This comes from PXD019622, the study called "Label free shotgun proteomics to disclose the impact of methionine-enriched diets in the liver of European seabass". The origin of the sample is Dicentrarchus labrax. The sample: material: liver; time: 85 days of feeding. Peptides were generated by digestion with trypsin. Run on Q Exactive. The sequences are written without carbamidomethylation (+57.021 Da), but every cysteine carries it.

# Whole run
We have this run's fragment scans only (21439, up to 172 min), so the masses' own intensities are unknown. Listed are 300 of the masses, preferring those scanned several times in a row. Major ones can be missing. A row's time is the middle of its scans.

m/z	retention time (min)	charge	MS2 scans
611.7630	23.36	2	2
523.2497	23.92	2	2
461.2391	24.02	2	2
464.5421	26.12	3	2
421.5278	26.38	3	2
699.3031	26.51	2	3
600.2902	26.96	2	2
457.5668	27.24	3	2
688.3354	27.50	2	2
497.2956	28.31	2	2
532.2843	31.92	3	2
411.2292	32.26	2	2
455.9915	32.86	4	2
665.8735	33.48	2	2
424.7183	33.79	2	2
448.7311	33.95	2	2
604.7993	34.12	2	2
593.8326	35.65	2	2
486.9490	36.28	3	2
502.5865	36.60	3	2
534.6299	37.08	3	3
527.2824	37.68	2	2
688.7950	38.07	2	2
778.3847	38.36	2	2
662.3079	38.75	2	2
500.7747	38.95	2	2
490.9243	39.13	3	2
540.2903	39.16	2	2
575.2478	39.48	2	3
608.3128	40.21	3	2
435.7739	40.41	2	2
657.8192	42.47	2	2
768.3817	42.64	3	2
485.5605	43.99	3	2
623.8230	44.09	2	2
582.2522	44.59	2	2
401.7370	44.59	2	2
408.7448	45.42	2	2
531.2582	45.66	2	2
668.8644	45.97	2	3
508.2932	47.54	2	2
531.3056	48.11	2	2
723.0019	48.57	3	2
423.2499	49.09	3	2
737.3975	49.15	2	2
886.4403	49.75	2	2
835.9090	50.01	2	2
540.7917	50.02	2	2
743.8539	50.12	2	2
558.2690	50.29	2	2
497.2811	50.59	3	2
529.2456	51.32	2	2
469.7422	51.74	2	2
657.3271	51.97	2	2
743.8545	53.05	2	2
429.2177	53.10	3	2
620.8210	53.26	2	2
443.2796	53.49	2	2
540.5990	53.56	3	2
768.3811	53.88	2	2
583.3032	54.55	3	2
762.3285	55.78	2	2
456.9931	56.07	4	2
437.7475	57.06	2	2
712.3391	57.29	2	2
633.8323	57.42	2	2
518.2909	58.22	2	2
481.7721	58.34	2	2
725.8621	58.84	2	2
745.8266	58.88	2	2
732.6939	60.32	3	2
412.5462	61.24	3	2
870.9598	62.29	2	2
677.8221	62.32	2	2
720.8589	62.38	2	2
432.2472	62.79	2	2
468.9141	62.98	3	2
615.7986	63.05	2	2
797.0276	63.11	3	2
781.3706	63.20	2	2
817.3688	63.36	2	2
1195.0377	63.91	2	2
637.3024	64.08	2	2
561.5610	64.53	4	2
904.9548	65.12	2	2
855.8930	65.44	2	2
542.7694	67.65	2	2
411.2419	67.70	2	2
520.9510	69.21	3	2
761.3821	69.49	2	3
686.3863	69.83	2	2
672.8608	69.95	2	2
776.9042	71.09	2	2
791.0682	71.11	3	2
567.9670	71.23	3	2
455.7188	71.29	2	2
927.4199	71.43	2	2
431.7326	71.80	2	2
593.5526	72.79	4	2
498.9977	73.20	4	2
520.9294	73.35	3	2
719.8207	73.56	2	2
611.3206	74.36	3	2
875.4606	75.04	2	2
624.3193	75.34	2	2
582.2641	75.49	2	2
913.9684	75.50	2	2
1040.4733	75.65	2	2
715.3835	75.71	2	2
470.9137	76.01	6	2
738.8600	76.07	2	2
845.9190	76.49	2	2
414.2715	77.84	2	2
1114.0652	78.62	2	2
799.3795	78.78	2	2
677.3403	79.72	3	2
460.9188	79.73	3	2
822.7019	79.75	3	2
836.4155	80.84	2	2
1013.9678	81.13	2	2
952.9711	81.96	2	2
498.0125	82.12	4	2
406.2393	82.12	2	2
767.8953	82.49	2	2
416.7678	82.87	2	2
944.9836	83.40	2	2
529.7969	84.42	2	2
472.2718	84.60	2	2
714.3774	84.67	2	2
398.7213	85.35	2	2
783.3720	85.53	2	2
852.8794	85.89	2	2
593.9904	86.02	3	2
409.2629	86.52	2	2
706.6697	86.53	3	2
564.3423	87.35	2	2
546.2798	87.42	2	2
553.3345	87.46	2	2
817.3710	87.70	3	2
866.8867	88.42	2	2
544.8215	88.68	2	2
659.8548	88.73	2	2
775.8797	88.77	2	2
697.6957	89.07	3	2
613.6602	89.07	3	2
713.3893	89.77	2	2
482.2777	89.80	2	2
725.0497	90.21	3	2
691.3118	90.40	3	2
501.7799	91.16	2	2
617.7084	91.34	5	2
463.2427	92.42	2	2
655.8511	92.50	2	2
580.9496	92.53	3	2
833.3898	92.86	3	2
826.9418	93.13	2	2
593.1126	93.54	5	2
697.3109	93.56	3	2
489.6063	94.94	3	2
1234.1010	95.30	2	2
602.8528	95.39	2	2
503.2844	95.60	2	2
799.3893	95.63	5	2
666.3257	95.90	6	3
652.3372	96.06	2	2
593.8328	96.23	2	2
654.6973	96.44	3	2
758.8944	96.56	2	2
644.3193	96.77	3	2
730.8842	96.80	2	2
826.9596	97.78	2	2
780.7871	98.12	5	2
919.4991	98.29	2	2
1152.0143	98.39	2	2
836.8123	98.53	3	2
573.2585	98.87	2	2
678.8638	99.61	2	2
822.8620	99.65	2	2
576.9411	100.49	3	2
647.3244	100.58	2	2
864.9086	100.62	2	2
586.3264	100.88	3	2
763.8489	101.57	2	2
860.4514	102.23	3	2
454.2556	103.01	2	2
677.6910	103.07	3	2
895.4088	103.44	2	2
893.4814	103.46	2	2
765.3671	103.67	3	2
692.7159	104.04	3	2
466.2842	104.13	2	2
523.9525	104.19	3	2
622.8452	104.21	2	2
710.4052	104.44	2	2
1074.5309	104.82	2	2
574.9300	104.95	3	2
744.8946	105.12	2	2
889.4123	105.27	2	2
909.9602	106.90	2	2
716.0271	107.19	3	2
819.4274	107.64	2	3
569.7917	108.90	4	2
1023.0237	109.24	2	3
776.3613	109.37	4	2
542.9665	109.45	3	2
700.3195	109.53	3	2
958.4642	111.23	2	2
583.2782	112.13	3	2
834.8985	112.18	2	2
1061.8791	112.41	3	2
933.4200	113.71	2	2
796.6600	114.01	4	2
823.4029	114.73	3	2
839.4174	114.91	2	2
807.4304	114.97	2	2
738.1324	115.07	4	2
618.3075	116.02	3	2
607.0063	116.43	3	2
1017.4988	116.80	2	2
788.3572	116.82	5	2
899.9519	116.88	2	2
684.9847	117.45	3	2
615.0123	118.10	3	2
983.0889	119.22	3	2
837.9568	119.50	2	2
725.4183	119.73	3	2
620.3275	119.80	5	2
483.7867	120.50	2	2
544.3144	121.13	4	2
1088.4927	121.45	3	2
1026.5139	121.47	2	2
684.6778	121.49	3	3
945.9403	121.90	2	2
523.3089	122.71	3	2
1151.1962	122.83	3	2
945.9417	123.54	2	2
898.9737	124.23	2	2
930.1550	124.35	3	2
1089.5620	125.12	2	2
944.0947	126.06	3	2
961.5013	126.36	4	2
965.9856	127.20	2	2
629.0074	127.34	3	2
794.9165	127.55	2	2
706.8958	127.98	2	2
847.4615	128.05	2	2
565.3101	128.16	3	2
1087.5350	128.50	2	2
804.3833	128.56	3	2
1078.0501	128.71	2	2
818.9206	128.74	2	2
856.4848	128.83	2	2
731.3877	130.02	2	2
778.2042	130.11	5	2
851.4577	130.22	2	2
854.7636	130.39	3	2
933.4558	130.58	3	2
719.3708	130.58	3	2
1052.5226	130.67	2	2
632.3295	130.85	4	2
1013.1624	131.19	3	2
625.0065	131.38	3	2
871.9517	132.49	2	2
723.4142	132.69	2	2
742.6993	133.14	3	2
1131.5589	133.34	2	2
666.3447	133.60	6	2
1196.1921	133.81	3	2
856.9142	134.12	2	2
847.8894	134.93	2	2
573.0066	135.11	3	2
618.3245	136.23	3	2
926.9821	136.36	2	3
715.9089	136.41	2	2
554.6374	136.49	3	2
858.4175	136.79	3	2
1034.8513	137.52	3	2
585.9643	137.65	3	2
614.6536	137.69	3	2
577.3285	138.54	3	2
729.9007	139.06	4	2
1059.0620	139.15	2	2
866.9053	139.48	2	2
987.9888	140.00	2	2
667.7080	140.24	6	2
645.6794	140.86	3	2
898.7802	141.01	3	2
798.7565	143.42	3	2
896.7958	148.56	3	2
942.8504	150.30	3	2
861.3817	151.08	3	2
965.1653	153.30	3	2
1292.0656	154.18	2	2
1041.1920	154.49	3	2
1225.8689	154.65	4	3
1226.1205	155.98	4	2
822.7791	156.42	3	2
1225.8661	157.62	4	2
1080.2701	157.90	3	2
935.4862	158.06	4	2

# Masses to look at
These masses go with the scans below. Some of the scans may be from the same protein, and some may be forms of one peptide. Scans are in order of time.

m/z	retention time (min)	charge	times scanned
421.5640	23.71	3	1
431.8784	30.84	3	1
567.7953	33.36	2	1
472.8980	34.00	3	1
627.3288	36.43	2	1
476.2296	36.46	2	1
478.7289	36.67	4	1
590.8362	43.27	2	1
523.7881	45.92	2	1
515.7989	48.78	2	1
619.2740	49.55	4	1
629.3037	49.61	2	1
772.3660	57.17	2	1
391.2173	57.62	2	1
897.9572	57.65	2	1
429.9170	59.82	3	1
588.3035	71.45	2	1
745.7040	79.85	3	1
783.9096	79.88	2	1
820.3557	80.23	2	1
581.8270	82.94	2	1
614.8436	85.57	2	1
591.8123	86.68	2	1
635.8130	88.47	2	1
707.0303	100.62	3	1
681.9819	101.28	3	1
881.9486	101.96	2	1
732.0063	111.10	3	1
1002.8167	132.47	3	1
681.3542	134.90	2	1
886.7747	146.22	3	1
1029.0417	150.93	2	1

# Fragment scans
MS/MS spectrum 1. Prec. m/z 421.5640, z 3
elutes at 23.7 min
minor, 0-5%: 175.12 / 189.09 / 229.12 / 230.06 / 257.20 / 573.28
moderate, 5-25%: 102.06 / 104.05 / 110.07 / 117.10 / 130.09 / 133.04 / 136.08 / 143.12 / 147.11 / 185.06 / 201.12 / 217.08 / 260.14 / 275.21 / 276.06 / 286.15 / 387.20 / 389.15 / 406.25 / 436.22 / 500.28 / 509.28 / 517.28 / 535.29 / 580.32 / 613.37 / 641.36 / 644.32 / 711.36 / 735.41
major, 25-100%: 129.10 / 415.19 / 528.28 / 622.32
Peptide matches: {"REEILSEMKK": "very strong"}
Fragment matches:
528.28,b4
415.19,b3
129.10,y1-H2O
622.32,y5
500.28,a4
406.25,y3
147.11,y1
387.20,a3
260.14,int. MK
275.21,y2
130.09,y1-NH3
217.08,int. SE
201.12,int. LS
104.05,imm(M)
535.29,y4
641.36,b5
735.41,y6
286.15,b2
102.06,imm(E)
613.37,a5
517.28,y4-H2O
711.36,b6-NH3
189.09,int. SE-CO
257.20,y2-H2O

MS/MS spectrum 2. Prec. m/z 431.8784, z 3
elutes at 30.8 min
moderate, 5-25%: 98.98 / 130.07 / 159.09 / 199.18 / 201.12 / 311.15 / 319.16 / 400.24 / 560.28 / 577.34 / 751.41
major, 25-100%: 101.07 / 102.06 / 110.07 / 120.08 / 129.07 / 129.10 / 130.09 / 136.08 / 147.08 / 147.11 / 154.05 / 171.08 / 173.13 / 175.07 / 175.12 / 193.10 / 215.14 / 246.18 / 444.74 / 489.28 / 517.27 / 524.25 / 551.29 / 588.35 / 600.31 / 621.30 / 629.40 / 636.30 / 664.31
Peptide matches: {"SSSSGHYVGWVK": "very strong"}
Fragment matches:
147.11,y1
147.08,a2
136.08,imm(Y)
130.09,y1-NH3
129.10,y1-H2O
110.07,imm(H)
175.07,b2
489.28,y4
246.18,y2
444.74,y7(2+)
588.35,y5
751.41,y6
560.28,y10(2+)
159.09,imm(W)

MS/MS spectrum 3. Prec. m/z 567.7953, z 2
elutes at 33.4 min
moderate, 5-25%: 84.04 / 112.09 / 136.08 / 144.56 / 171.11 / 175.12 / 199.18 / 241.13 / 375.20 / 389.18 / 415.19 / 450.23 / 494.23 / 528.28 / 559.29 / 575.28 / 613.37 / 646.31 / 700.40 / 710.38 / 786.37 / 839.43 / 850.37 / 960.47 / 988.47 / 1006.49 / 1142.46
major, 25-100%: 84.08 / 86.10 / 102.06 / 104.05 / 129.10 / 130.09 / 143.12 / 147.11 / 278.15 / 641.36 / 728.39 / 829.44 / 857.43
Against scan 1, this peptide measures about 128.09 Da lighter. Shared peaks include that scan's b3, b4, b5 and y1. Moved by the same mass: scan 1's y3 to 278.15 (y2 here), y5 to 494.23 (y4 here).
Peptide matches: {"REEILSEMK": "very strong"}
Fragment matches:
857.43,b7
147.11,y1
129.10,y1-H2O
86.10,imm(L/I)
278.15,y2
84.08,imm(K-NH3)
130.09,y1-NH3
104.05,imm(M)
102.06,imm(E)
641.36,b5
829.44,a7
728.39,b6
528.28,b4
710.38,b6-H2O
415.19,b3
389.18,y3-H2O
960.47,y8-H2O
84.04,imm(E-H2O)
988.47,b8
613.37,a5
494.23,y4
700.40,a6
839.43,b7-H2O
112.09,imm(R-NH3)

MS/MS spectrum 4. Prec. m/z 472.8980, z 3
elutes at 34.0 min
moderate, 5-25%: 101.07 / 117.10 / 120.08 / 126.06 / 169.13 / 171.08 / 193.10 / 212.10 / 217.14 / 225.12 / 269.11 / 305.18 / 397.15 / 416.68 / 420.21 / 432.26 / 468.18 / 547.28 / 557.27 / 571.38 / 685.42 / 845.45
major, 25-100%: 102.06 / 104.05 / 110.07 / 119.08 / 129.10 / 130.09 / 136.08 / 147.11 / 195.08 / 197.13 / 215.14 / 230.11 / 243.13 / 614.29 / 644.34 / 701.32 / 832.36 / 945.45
Peptide matches: {"TQLEIMSGHDASK": "very strong"}
Fragment matches:
129.10,y1-H2O
701.32,y7
230.11,b2
110.07,imm(H)
832.36,y8
147.11,y1
945.45,y9
130.09,y1-NH3
102.06,imm(E)
614.29,y6
104.05,imm(M)
420.21,y4
212.10,b2-H2O
397.15,int. SGHD
305.18,y3
101.07,imm(Q)
557.27,y5
416.68,y8(2+)

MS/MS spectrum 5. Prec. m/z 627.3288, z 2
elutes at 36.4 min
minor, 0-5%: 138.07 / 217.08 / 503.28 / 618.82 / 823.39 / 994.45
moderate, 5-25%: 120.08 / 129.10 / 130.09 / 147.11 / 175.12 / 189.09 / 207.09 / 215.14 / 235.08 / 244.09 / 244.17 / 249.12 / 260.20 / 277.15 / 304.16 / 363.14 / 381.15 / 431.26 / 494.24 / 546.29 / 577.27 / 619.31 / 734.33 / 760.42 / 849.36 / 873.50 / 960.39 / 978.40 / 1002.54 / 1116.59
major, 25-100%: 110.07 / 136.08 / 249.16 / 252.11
Peptide matches: {"HNEITIDGNLK": "very strong"}
Fragment matches:
110.07,imm(H)
252.11,b2
431.26,y4
129.10,y1-H2O
147.11,y1
760.42,y7
1116.59,y10
363.14,b3-H2O
235.08,b2-NH3
546.29,y5
130.09,y1-NH3
494.24,b4
381.15,b3
873.50,y8
1002.54,y9
260.20,y2
577.27,b5-H2O
215.14,int. IT
244.09,int. NE
823.39,b7
994.45,b9
618.82,precursor-NH3(2+)

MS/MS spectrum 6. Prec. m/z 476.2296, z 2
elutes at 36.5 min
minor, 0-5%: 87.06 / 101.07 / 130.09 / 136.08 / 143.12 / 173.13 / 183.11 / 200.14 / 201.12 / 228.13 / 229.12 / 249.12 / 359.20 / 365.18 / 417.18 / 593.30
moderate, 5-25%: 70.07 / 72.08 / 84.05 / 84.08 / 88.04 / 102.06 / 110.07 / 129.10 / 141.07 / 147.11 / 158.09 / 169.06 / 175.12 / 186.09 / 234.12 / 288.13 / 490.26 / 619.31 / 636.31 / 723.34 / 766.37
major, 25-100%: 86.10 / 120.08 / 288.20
Peptide matches: {"ANFESDIR": "very strong"}
Fragment matches:
86.10,imm(L/I)
288.20,y2
120.08,imm(F)
186.09,b2
490.26,y4
169.06,b2-NH3
175.12,y1
619.31,y5
84.05,imm(E-H2O)
102.06,imm(E)
766.37,y6
88.04,imm(D)
158.09,a2
201.12,int. DI-CO
87.06,imm(N)
229.12,int. DI

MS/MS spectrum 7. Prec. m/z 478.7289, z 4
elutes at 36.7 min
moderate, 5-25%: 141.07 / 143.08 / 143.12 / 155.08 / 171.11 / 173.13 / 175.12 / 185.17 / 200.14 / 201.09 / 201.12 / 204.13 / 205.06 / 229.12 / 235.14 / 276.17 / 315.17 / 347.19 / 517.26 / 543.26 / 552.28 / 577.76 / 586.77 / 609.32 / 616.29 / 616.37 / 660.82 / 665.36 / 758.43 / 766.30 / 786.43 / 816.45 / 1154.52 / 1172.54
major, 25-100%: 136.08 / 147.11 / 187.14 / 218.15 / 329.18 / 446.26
Peptide matches: {"AVVHYRDDESMYVEAK": "very strong"}
Fragment matches:
136.08,imm(Y)
218.15,y2
329.18,y3-H2O
147.11,y1
446.26,y4
143.12,a2
609.32,y5
586.77,b10(2+)
171.11,b2
543.26,b9(2+)
347.19,y3
1172.54,b10
229.12,int. VE
577.76,b10-H2O(2+)
200.14,y2-H2O
201.12,y2-NH3
1154.52,b10-H2O
201.09,int. EA

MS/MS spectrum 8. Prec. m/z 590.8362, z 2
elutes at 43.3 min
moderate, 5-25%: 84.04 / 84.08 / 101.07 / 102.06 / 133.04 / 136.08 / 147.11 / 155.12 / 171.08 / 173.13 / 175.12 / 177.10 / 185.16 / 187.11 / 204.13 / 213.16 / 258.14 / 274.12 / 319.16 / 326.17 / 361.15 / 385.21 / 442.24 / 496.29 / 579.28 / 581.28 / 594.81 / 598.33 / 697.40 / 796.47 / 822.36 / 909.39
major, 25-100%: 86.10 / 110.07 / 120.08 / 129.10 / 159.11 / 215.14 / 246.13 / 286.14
Peptide matches: {"DGLVVVGVHSAK": "very strong"}
Fragment matches:
86.10,imm(L/I)
286.14,b3
110.07,imm(H)
129.10,y1-H2O
84.08,imm(K-NH3)
796.47,y8
147.11,y1
697.40,y7
598.33,y6
258.14,a3
442.24,y4
385.21,b4

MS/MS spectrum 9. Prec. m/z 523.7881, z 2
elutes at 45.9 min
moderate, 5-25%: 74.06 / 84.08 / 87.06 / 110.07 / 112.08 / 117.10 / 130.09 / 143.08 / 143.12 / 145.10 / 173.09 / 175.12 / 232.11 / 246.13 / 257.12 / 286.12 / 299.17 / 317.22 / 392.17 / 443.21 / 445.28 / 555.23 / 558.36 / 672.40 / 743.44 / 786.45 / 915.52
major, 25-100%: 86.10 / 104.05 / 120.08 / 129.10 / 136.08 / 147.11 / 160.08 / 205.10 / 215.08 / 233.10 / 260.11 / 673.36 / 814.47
Peptide matches: {"MTAANLQGLK": "very strong"}
Fragment matches:
104.05,imm(M)
86.10,imm(L/I)
205.10,a2
814.47,y8
215.08,b2-H2O
147.11,y1
233.10,b2
129.10,y1-H2O
743.44,y7
74.06,imm(T)
317.22,y3
84.08,imm(K-NH3)
672.40,y6
286.12,b3-H2O
173.09,int. TA
87.06,imm(N)
130.09,y1-NH3
299.17,int. ANL
257.12,int. AAN
558.36,y5
915.52,y9
445.28,y4
145.10,int. TA-CO
143.08,int. AA

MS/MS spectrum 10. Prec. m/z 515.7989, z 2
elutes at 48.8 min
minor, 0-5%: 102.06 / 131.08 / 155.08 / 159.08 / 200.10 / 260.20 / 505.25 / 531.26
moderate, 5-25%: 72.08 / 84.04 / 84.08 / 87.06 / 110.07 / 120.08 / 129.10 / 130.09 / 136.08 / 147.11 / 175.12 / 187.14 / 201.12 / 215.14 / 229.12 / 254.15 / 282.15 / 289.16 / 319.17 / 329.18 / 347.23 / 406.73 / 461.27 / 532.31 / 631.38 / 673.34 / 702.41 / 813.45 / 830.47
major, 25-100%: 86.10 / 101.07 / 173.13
Peptide matches: {"SIQAVANSLK": "very strong"}
Fragment matches:
173.13,a2
86.10,imm(L/I)
101.07,imm(Q)
201.12,b2
72.08,imm(V)
406.73,y8-H2O(2+)
532.31,y5
702.41,y7
147.11,y1
129.10,y1-H2O
84.04,imm(Q-NH3)
631.38,y6
830.47,y8
461.27,y4
130.09,y1-NH3
329.18,b3
813.45,y8-NH3
84.08,imm(K-NH3)
347.23,y3
87.06,imm(N)
200.10,int. QA
260.20,y2

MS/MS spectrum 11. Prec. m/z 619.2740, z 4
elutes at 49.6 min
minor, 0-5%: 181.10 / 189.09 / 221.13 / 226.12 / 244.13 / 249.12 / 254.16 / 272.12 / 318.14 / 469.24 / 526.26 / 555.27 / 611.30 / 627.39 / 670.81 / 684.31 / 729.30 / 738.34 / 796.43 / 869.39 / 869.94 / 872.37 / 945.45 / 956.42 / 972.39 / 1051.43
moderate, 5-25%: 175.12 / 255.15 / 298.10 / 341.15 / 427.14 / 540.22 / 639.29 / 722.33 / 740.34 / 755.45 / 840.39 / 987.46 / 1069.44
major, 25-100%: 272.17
Peptide matches: {"CHELVTFSCPGADKGPDTDDPR": "strong"}
Fragment matches:
272.17,y2
175.12,y1
639.29,b5
540.22,b4
740.34,b6
298.10,b2
341.15,int. PGAD
427.14,b3
722.33,b6-H2O
255.15,y2-NH3
872.37,y8
469.24,int. PGADK
226.12,int. PGA
869.39,b7-H2O
221.13,int. TF-CO
956.42,b8-H2O
244.13,int. DK
670.81,y13(2+)
254.16,y2-H2O
526.26,int. PGADKG
249.12,int. TF
611.30,a5

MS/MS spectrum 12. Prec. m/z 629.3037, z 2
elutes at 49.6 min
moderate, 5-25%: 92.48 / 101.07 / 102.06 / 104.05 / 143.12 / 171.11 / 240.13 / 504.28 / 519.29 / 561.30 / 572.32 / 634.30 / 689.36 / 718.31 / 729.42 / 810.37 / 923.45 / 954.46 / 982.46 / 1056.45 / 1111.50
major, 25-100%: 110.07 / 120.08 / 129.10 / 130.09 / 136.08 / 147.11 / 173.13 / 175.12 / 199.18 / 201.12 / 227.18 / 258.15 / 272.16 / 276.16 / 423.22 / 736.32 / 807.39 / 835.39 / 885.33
Peptide matches: {"RNCFASVFEK": "moderate"}
Fragment matches:
147.11,y1
120.08,imm(F)
129.10,y1-H2O
130.09,y1-NH3
835.39,b7
807.39,a7
423.22,y3
736.32,b6
258.15,y2-H2O
276.16,y2
718.31,b6-H2O
102.06,imm(E)
982.46,b8
1111.50,b9
954.46,a8
504.28,y4-H2O

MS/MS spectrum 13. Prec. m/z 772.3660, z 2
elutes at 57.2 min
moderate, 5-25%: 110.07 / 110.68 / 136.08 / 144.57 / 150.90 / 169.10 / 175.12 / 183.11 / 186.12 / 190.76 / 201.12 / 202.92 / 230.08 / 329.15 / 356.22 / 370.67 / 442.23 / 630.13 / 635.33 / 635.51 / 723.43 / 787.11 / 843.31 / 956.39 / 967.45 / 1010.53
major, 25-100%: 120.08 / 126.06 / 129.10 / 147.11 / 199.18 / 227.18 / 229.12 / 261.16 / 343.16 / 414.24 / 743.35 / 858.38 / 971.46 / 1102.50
Peptide matches: {"LDNVMLDCEGHIK": "very strong"}
Fragment matches:
343.16,b3
858.38,y7
1102.50,y9
971.46,y8
229.12,b2
147.11,y1
743.35,y6
129.10,y1-H2O
414.24,a4
201.12,a2
442.23,b4
329.15,int. DNV
110.07,imm(H)

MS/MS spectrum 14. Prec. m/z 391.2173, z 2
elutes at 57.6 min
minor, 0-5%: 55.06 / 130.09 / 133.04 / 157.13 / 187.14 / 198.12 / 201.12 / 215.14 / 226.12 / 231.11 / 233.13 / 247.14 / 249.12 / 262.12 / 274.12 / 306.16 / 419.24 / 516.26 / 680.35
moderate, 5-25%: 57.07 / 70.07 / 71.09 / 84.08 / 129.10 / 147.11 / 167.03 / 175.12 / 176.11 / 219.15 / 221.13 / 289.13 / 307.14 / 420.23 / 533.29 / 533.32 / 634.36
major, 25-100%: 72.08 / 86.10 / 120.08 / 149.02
Peptide matches: no reliable match

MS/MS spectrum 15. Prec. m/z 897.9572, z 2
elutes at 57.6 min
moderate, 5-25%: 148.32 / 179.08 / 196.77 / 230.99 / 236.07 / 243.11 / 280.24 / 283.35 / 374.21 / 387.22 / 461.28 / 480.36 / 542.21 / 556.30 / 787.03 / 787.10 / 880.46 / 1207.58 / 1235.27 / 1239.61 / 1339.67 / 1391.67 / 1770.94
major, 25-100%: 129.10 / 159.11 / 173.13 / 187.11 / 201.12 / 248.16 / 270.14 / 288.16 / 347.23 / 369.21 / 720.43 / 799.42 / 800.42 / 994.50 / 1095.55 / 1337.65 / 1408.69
Peptide matches: {"SVTVANQTNCPLYVTK": "very strong"}
Fragment matches:
270.14,b3-H2O
720.43,y6
369.21,b4-H2O
248.16,y2
347.23,y3
159.11,a2
288.16,b3
1095.55,y9
173.13,int. VT-CO
187.11,b2
1408.69,y12
1337.65,y11
994.50,y8
201.12,int. VT
129.10,y1-H2O
880.46,y7
1391.67,y12-NH3
387.22,b4
374.21,int. PLY
243.11,int. NQ

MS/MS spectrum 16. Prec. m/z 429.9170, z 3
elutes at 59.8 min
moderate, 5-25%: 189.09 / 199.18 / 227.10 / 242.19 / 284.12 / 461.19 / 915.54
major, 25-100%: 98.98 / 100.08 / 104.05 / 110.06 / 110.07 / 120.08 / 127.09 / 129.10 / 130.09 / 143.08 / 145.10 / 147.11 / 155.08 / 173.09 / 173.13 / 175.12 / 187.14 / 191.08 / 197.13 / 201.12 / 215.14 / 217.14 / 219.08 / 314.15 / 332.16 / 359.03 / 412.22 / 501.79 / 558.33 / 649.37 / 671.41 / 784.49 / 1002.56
Peptide matches: {"ATLSMLLKPGEK": "very strong"}
Fragment matches:
129.10,y1-H2O
145.10,a2
558.33,y5
671.41,y6
784.49,y7
173.09,b2
104.05,imm(M)
147.11,y1
332.16,int. LSM
501.79,y9(2+)
314.15,int. LSM-H2O
130.09,y1-NH3
1002.56,y9
155.08,b2-H2O
412.22,y4-H2O
284.12,int. PGE
915.54,y8

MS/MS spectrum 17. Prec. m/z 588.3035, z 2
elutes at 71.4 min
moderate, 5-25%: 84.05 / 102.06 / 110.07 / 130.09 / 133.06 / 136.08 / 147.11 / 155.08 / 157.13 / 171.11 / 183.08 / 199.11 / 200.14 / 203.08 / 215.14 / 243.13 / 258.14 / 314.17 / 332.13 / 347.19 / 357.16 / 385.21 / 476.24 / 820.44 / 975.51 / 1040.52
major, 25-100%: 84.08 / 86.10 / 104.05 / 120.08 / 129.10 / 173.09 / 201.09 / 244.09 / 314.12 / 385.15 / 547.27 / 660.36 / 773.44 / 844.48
Peptide matches: {"EAMALIAEAEK": "very strong"}
Fragment matches:
86.10,imm(L/I)
314.12,b3-H2O
660.36,y6
129.10,y1-H2O
547.27,y5
104.05,imm(M)
201.09,b2
385.15,b4-H2O
773.44,y7
173.09,a2
84.08,imm(K-NH3)
844.48,y8
147.11,y1
347.19,y3
183.08,b2-H2O
102.06,a1
476.24,y4
385.21,int. IAEA
203.08,int. AM
84.05,imm(E-H2O)
314.17,int. IAE
258.14,y2-H2O
332.13,b3
130.09,y1-NH3
975.51,y9

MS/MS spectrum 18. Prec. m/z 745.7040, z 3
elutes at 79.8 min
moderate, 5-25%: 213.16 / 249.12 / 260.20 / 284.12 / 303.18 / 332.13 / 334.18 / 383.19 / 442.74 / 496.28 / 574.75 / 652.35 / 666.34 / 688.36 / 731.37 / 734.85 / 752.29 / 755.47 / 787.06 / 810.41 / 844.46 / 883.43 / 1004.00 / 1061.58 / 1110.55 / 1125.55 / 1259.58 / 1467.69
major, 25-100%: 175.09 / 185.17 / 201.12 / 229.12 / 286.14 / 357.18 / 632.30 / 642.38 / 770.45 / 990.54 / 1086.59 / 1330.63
Peptide matches: {"DLGAIAQVHAENGDIVAEEQR": "very strong"}
Fragment matches:
201.12,a2
286.14,b3
632.30,y5
229.12,b2
357.18,b4
1330.63,y12
185.17,int. IV-CO
1004.00,y19(2+)
844.46,y7
1467.69,y13
1259.58,y11
883.43,y16(2+)
731.37,y6
303.18,y2
213.16,int. IV

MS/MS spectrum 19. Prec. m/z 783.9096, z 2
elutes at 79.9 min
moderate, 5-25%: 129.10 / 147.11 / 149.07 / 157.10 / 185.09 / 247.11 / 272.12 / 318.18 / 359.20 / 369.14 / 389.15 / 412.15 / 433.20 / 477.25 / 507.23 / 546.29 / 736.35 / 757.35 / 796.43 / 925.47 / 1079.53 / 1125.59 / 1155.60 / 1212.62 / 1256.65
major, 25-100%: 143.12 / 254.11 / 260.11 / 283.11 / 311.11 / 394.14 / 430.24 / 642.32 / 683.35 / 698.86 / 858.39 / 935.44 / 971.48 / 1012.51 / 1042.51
Peptide matches: {"GLPSSLSELHLDGNK": "very strong"}
Fragment matches:
698.86,y13(2+)
1012.51,y9
254.11,int. PSS-H2O
683.35,y6
143.12,a2
129.10,y1-H2O
318.18,y3
147.11,y1
272.12,int. PSS
796.43,y7
1212.62,y11
433.20,y4
546.29,y5
1125.59,y10
925.47,y8
Probable second peptide in the scan: MQEMIAQMQAQMK/2 at m/z 784.36, with b2 260.11, b3 389.15, y4 477.25, y6 736.35, y8 935.44

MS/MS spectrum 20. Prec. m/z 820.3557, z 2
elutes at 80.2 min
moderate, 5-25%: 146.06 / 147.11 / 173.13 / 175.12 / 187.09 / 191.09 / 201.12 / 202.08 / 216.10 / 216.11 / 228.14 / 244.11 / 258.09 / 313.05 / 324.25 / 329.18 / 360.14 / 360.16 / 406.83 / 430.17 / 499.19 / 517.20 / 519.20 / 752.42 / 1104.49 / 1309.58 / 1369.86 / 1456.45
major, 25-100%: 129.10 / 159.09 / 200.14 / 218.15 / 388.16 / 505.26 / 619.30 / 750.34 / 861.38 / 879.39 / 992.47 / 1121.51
Peptide matches: none found

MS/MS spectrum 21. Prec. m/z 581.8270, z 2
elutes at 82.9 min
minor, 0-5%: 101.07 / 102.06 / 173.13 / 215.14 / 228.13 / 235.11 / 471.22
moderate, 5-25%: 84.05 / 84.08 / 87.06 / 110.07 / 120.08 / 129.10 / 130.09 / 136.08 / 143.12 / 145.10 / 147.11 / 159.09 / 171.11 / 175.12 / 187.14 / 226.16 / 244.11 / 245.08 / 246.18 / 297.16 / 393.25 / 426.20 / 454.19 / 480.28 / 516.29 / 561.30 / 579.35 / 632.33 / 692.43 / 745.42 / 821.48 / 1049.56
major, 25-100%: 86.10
Peptide matches: {"LGGNEIVSFVK": "very strong"}
Fragment matches:
86.10,imm(L/I)
120.08,imm(F)
579.35,y5
480.28,y4
147.11,y1
171.11,b2
129.10,y1-H2O
692.43,y6
1049.56,y10
84.08,imm(K-NH3)
130.09,y1-NH3
143.12,a2
246.18,y2
393.25,y3
821.48,y7
454.19,b5-NH3
84.05,imm(E-H2O)
87.06,imm(N)
102.06,imm(E)
471.22,b5
228.13,b3
235.11,int. SF

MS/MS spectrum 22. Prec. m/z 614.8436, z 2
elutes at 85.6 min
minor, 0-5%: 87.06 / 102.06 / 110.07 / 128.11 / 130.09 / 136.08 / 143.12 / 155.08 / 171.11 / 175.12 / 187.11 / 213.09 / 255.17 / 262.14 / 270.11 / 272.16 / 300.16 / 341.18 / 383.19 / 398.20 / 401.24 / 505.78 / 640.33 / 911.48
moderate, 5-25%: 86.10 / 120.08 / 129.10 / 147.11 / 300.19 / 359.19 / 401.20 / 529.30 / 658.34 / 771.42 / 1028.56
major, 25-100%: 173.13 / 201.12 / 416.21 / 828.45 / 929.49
Peptide matches: {"SLVTGLEIGPDK": "very strong"}
Fragment matches:
173.13,a2
201.12,b2
929.49,y9
416.21,y4
828.45,y8
86.10,imm(L/I)
529.30,y5
1028.56,y10
359.19,y3
300.19,b3
658.34,y6
771.42,y7
147.11,y1
401.20,int. TGLE
129.10,y1-H2O
341.18,y3-H2O
640.33,y6-H2O
171.11,int. GL
401.24,b4
911.48,y9-H2O
398.20,y4-H2O
300.16,int. GLE
270.11,int. GPD
383.19,int. IGPD
505.78,y10-H2O(2+)
130.09,y1-NH3
143.12,int. GL-CO
262.14,y2
102.06,imm(E)
155.08,int. GP
213.09,int. PD
272.16,int. TGL

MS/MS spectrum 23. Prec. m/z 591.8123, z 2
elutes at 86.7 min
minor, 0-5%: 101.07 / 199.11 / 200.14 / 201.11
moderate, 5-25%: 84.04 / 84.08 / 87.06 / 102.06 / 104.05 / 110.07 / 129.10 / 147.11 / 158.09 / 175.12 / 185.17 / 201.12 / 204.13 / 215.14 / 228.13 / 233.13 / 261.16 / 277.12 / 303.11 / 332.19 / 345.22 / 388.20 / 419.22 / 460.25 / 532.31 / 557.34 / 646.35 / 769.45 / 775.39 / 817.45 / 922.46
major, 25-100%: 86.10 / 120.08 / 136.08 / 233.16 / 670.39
Peptide matches: {"IFFENLSGAGK": "very strong"}
Fragment matches:
86.10,imm(L/I)
120.08,imm(F)
233.16,a2
922.46,y9
261.16,b2
646.35,y7
129.10,y1-H2O
419.22,y5
84.08,imm(K-NH3)
775.39,y8
147.11,y1
204.13,y2
277.12,int. FE
388.20,y8(2+)
84.04,imm(E-H2O)
332.19,y4
201.12,int. LS
532.31,y6
87.06,imm(N)
102.06,imm(E)
228.13,int. NL
200.14,int. NL-CO

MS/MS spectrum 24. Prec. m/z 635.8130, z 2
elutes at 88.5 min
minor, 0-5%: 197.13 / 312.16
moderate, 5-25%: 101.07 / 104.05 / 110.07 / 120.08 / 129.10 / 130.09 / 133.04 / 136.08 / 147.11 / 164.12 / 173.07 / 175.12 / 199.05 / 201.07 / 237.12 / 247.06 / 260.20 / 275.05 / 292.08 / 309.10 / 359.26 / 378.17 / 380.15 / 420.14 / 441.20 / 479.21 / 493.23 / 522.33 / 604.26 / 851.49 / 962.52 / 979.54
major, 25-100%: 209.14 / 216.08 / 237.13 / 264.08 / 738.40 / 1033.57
Peptide matches: {"CMQLTDYVIK": "very strong"}
Fragment matches:
264.08,a2
738.40,y6
292.08,b2
420.14,b3
147.11,y1
260.20,y2
133.04,a1
136.08,imm(Y)
101.07,imm(Q)
851.49,y7
522.33,y4
979.54,y8
129.10,y1-H2O
130.09,y1-NH3
380.15,int. TDY
962.52,y8-NH3
479.21,int. TDYV
104.05,imm(M)
359.26,y3
378.17,int. DYV
493.23,int. LTDY

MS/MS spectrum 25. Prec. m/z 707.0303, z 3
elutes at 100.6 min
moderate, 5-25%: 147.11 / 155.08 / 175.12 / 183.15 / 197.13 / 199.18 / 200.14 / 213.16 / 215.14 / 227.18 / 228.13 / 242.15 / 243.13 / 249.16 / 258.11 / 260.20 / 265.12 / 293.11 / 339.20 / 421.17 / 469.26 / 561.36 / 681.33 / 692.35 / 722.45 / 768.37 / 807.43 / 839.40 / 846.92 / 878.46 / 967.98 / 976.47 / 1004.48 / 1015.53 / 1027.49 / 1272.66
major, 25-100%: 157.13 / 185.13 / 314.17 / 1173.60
Peptide matches: {"AIEIYEQVGTHAMDSTLLK": "very strong"}
Fragment matches:
157.13,a2
185.13,b2
1173.60,y11
314.17,b3
147.11,y1
215.14,int. TL
260.20,y2
293.11,int. YE
243.13,int. IE
846.92,y15(2+)
1015.53,y9
421.17,int. YEQ
197.13,int. TL-H2O
878.46,y8
199.18,int. LL-CO
228.13,int. QV
561.36,y5
1272.66,y12
692.35,y13-NH3(2+)
807.43,y7
200.14,int. QV-CO
227.18,int. LL
265.12,int. YE-CO
967.98,y17(2+)
258.11,int. EQ

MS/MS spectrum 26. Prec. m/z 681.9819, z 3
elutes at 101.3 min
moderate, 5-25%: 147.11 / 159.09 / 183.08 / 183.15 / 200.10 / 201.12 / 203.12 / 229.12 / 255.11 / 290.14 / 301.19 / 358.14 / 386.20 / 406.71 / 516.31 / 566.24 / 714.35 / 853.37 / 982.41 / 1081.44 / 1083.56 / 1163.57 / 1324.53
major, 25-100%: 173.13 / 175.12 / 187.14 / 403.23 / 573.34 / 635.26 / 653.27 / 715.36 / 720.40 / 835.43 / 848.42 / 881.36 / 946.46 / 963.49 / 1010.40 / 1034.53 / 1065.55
Peptide matches: {"DRYMSPMEAQDFGIIDR": "very strong"}
Fragment matches:
720.40,y6
835.43,y7
573.34,y5
175.12,y1
653.27,b5
1010.40,b8
881.36,b7
403.23,y3
963.49,y8
1034.53,y9
635.26,b5-H2O
946.46,y8-NH3
853.37,a7
516.31,y4
290.14,y2
201.12,int. ID-CO
200.10,int. AQ
255.11,b2-NH3
566.24,b4
982.41,a8
229.12,int. ID
1324.53,b11
1081.44,b9
358.14,int. PME
1163.57,y10
386.20,y3-NH3

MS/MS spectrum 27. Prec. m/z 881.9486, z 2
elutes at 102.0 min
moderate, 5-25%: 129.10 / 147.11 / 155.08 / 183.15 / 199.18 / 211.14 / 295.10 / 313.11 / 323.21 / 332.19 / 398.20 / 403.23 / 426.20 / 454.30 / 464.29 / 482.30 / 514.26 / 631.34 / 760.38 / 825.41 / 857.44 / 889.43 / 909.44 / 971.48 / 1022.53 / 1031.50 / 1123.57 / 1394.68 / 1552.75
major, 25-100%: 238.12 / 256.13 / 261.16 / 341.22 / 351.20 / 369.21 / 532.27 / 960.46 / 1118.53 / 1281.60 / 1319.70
Peptide matches: {"LPGTIYSAAEEVEAAGGK": "very strong"}
Fragment matches:
1281.60,y13
1118.53,y12
369.21,b4
351.20,b4-H2O
256.13,int. PGT
532.27,y6
960.46,y10
238.12,int. PGT-H2O
261.16,y3
341.22,a4
403.23,y5
1031.50,y11
332.19,y4
825.41,y17(2+)
155.08,int. PG
183.15,a2
454.30,a5
889.43,y9
129.10,y1-H2O
464.29,b5-H2O
1394.68,y14
482.30,b5
514.26,y6-H2O
147.11,y1
1552.75,y16
760.38,y8
211.14,b2
631.34,y7

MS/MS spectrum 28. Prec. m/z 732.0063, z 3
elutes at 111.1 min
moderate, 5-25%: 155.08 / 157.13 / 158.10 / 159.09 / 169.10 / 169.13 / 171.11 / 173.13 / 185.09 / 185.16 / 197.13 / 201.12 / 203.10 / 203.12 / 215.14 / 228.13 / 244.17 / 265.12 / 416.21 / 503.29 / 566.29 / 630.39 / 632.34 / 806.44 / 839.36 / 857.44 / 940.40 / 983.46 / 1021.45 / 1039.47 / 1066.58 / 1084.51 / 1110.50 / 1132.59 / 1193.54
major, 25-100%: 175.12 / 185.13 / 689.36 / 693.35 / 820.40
Peptide matches: {"DTQEIHDTVATYMGELQSR": "very strong"}
Fragment matches:
689.36,y6
820.40,y7
175.12,y1
503.29,y4
940.40,b8
983.46,y8
1039.47,b9
1110.50,b10
632.34,y5
1193.54,b11-H2O
1084.51,y9
201.12,int. TV
839.36,b7
171.11,int. VA
1021.45,b9-H2O
265.12,int. TY
173.13,int. TV-CO

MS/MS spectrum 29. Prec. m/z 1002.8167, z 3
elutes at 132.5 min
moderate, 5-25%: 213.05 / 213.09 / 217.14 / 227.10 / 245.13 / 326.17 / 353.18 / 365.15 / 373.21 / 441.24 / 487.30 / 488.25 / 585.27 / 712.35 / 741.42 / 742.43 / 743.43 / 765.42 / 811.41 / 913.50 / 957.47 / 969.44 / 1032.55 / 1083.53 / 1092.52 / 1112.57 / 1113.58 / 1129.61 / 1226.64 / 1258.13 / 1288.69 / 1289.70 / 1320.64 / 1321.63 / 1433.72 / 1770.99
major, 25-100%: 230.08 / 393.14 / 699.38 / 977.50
Peptide matches: {"DNYVPEVSALDQELIEVDPDTKEM(ox)LK": "strong"}
Fragment matches:
230.08,b2
393.14,b3
977.50,y8
913.50,y8-CH4SO
227.10,int. PE
1258.13,y22(2+)
1092.52,y9
365.15,a3
213.05,b2-NH3
1433.72,y12
1320.64,y11
213.09,int. DP
326.17,int. VPE
765.42,y6

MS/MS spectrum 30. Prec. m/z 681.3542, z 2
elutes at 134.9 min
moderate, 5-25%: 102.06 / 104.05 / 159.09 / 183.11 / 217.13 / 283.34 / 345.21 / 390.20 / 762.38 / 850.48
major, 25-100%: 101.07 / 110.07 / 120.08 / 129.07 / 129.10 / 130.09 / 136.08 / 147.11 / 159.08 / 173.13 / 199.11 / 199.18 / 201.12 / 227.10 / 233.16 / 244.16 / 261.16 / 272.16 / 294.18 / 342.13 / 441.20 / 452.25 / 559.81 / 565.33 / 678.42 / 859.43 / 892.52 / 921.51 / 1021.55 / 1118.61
Peptide matches: {"GADPEDVILSAFK": "very strong"}
Fragment matches:
120.08,imm(F)
678.42,y6
559.81,y10(2+)
892.52,y8
129.07,b2
101.07,a2
130.09,y1-NH3
342.13,int. DPE
129.10,y1-H2O
227.10,int. PE
452.25,y4
1021.55,y9
147.11,y1
441.20,int. PEDV
565.33,y5
199.11,int. PE-CO
159.08,int. SA
173.13,int. LS-CO
294.18,y2
1118.61,y10
201.12,int. LS
272.16,int. LSA
102.06,imm(E)
183.11,int. LS-H2O

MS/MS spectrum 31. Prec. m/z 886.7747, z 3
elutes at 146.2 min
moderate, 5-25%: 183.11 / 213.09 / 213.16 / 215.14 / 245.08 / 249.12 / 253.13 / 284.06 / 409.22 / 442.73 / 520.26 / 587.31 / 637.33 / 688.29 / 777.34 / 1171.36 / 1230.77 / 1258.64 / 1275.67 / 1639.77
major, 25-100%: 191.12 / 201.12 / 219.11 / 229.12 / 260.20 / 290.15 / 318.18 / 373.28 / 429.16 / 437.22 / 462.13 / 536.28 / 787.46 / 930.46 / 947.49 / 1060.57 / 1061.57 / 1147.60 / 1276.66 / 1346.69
Peptide matches: {"AFAFVTFADDQVAQSLCGEDLIIK": "very strong"}
Fragment matches:
290.15,b3
947.49,y8
219.11,b2
191.12,a2
787.46,y7
1346.69,y12
1147.60,y10
1061.57,y9 M+1
1060.57,y9
201.12,int. VT
930.46,y8-NH3
462.13,int. CGED
373.28,y3
1276.66,y11 M+1
260.20,y2
229.12,int. DL
536.28,b5
318.18,int. AFV
437.22,b4
637.33,b6
1275.67,y11
249.12,int. TF
409.22,a4
1258.64,y11-NH3
183.11,int. VT-H2O
245.08,int. ED

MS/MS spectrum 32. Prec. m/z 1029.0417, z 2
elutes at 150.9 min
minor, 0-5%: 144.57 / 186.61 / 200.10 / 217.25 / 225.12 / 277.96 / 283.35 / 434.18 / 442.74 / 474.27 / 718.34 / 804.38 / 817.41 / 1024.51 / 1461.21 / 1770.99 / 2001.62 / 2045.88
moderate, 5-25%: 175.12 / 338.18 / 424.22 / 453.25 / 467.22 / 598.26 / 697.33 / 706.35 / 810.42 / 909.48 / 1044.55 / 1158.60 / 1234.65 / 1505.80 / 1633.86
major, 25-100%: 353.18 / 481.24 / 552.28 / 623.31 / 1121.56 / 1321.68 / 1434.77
Peptide matches: {"(pyro)-QLQAGAALSLPDVLVMEYR": "very strong"}
Fragment matches:
481.24,b5
552.28,b6
1121.56,y9
1321.68,y11
623.31,b7
353.18,b3
1434.77,y12
1234.65,y10
424.22,b4
1505.80,y13
338.18,y2
909.48,y7
598.26,y4
175.12,y1
453.25,a5
697.33,y5
810.42,y6
1633.86,y15
467.22,y3
200.10,int. QA
225.12,b2
1024.51,y8

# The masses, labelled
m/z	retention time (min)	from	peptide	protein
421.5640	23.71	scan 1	REEILSEMKK	a1cf
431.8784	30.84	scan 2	SSSSGHYVGWVK	Ubiquitin carboxyl-terminal hydrolase (A0A8C4E475)
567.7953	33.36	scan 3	REEILSEMK	a1cf
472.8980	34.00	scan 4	TQLEIMSGHDASK	Collagen type VI alpha 6 chain (A0A8P4GET1)
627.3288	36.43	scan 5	HNEITIDGNLK	abcc2
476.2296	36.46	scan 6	ANFESDIR	sec31a
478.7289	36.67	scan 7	AVVHYRDDESMYVEAK	arpc2
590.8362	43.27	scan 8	DGLVVVGVHSAK	NHL repeat-containing protein 2 (A0A8C4DE57)
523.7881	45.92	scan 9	MTAANLQGLK	dcn
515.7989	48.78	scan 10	SIQAVANSLK	non-specific serine/threonine protein kinase (A0A8P4KN27)
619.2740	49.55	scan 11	CHELVTFSCPGADKGPDTDDPR	prkcaa
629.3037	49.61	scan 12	RNCFASVFEK (uncertain)	arpc2, if the peptide is right
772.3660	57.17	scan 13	LDNVMLDCEGHIK	prkcaa
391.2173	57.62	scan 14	unknown	-
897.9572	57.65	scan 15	SVTVANQTNCPLYVTK	dpysl2b
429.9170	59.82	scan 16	ATLSMLLKPGEK	sfpq
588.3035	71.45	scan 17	EAMALIAEAEK	N-ethylmaleimide-sensitive factor attachment protein, alpha b (A0A8P4KAY0)
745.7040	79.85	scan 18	DLGAIAQVHAENGDIVAEEQR	dpysl2b
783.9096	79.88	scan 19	GLPSSLSELHLDGNK	dcn
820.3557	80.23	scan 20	unknown	-
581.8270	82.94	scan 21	LGGNEIVSFVK	Dolichol-phosphate mannosyltransferase subunit 1 (A0A8P4GKU2)
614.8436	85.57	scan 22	SLVTGLEIGPDK	Collagen type VI alpha 6 chain (A0A8P4GET1)
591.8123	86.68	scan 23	IFFENLSGAGK	ATP-dependent 6-phosphofructokinase (A0A8C4GVZ2)
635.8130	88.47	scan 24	CMQLTDYVIK	rpl14
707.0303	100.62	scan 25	AIEIYEQVGTHAMDSTLLK	N-ethylmaleimide-sensitive factor attachment protein, alpha b (A0A8P4KAY0)
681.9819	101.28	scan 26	DRYMSPMEAQDFGIIDR	clpp
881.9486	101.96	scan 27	LPGTIYSAAEEVEAAGGK	Hydroxysteroid dehydrogenase-like protein 2 (A0A8P4KP60)
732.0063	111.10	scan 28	DTQEIHDTVATYMGELQSR	Apolipoprotein Eb (A0A8C4DAF8)
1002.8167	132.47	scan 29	DNYVPEVSALDQELIEVDPDTKEM(ox)LK	Small ribosomal subunit protein eS17 (A0A8P4KQ87)
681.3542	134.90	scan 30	GADPEDVILSAFK	Myosin light chain, phosphorylatable, fast skeletal muscle a (A0A8C4ETU2)
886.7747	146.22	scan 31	AFAFVTFADDQVAQSLCGEDLIIK	tardbpb
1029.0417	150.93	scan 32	(pyro)-QLQAGAALSLPDVLVMEYR	3-hydroxyisobutyryl-CoA hydrolase (A0A8P4GEC5)

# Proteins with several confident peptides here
- Scans 1 and 3: 2 peptides of APOBEC1 complementation factor (a1cf, A0A8P4FYY2). These scans cover residues 150-159 of its 565 residues.
- Scans 4 and 22: 2 peptides of Collagen type VI alpha 6 chain (LOC127362922, A0A8P4GET1). These scans cover residues 263-274 and 1349-1361 of its 2779 residues.
- Scans 9 and 19: 2 peptides of Decorin (dcn, A0A8C4P0V5). These scans cover residues 218-232 and 236-245 of its 361 residues.
- Scans 11 and 13: 2 peptides of Protein kinase C (prkcaa, A0A8C4HHG7). These scans cover residues 76-97 and 482-494 of its 688 residues.
- Scans 15 and 18: 2 peptides of Dihydropyrimidinase like 2b (dpysl2b, A0A8C4ERD1). These scans cover residues 279-299 and 328-343 of its 661 residues.
- Scans 17 and 25: 2 peptides of N-ethylmaleimide-sensitive factor attachment protein, alpha b (A0A8P4KAY0). These scans cover residues 9-19 and 181-199 of its 287 residues.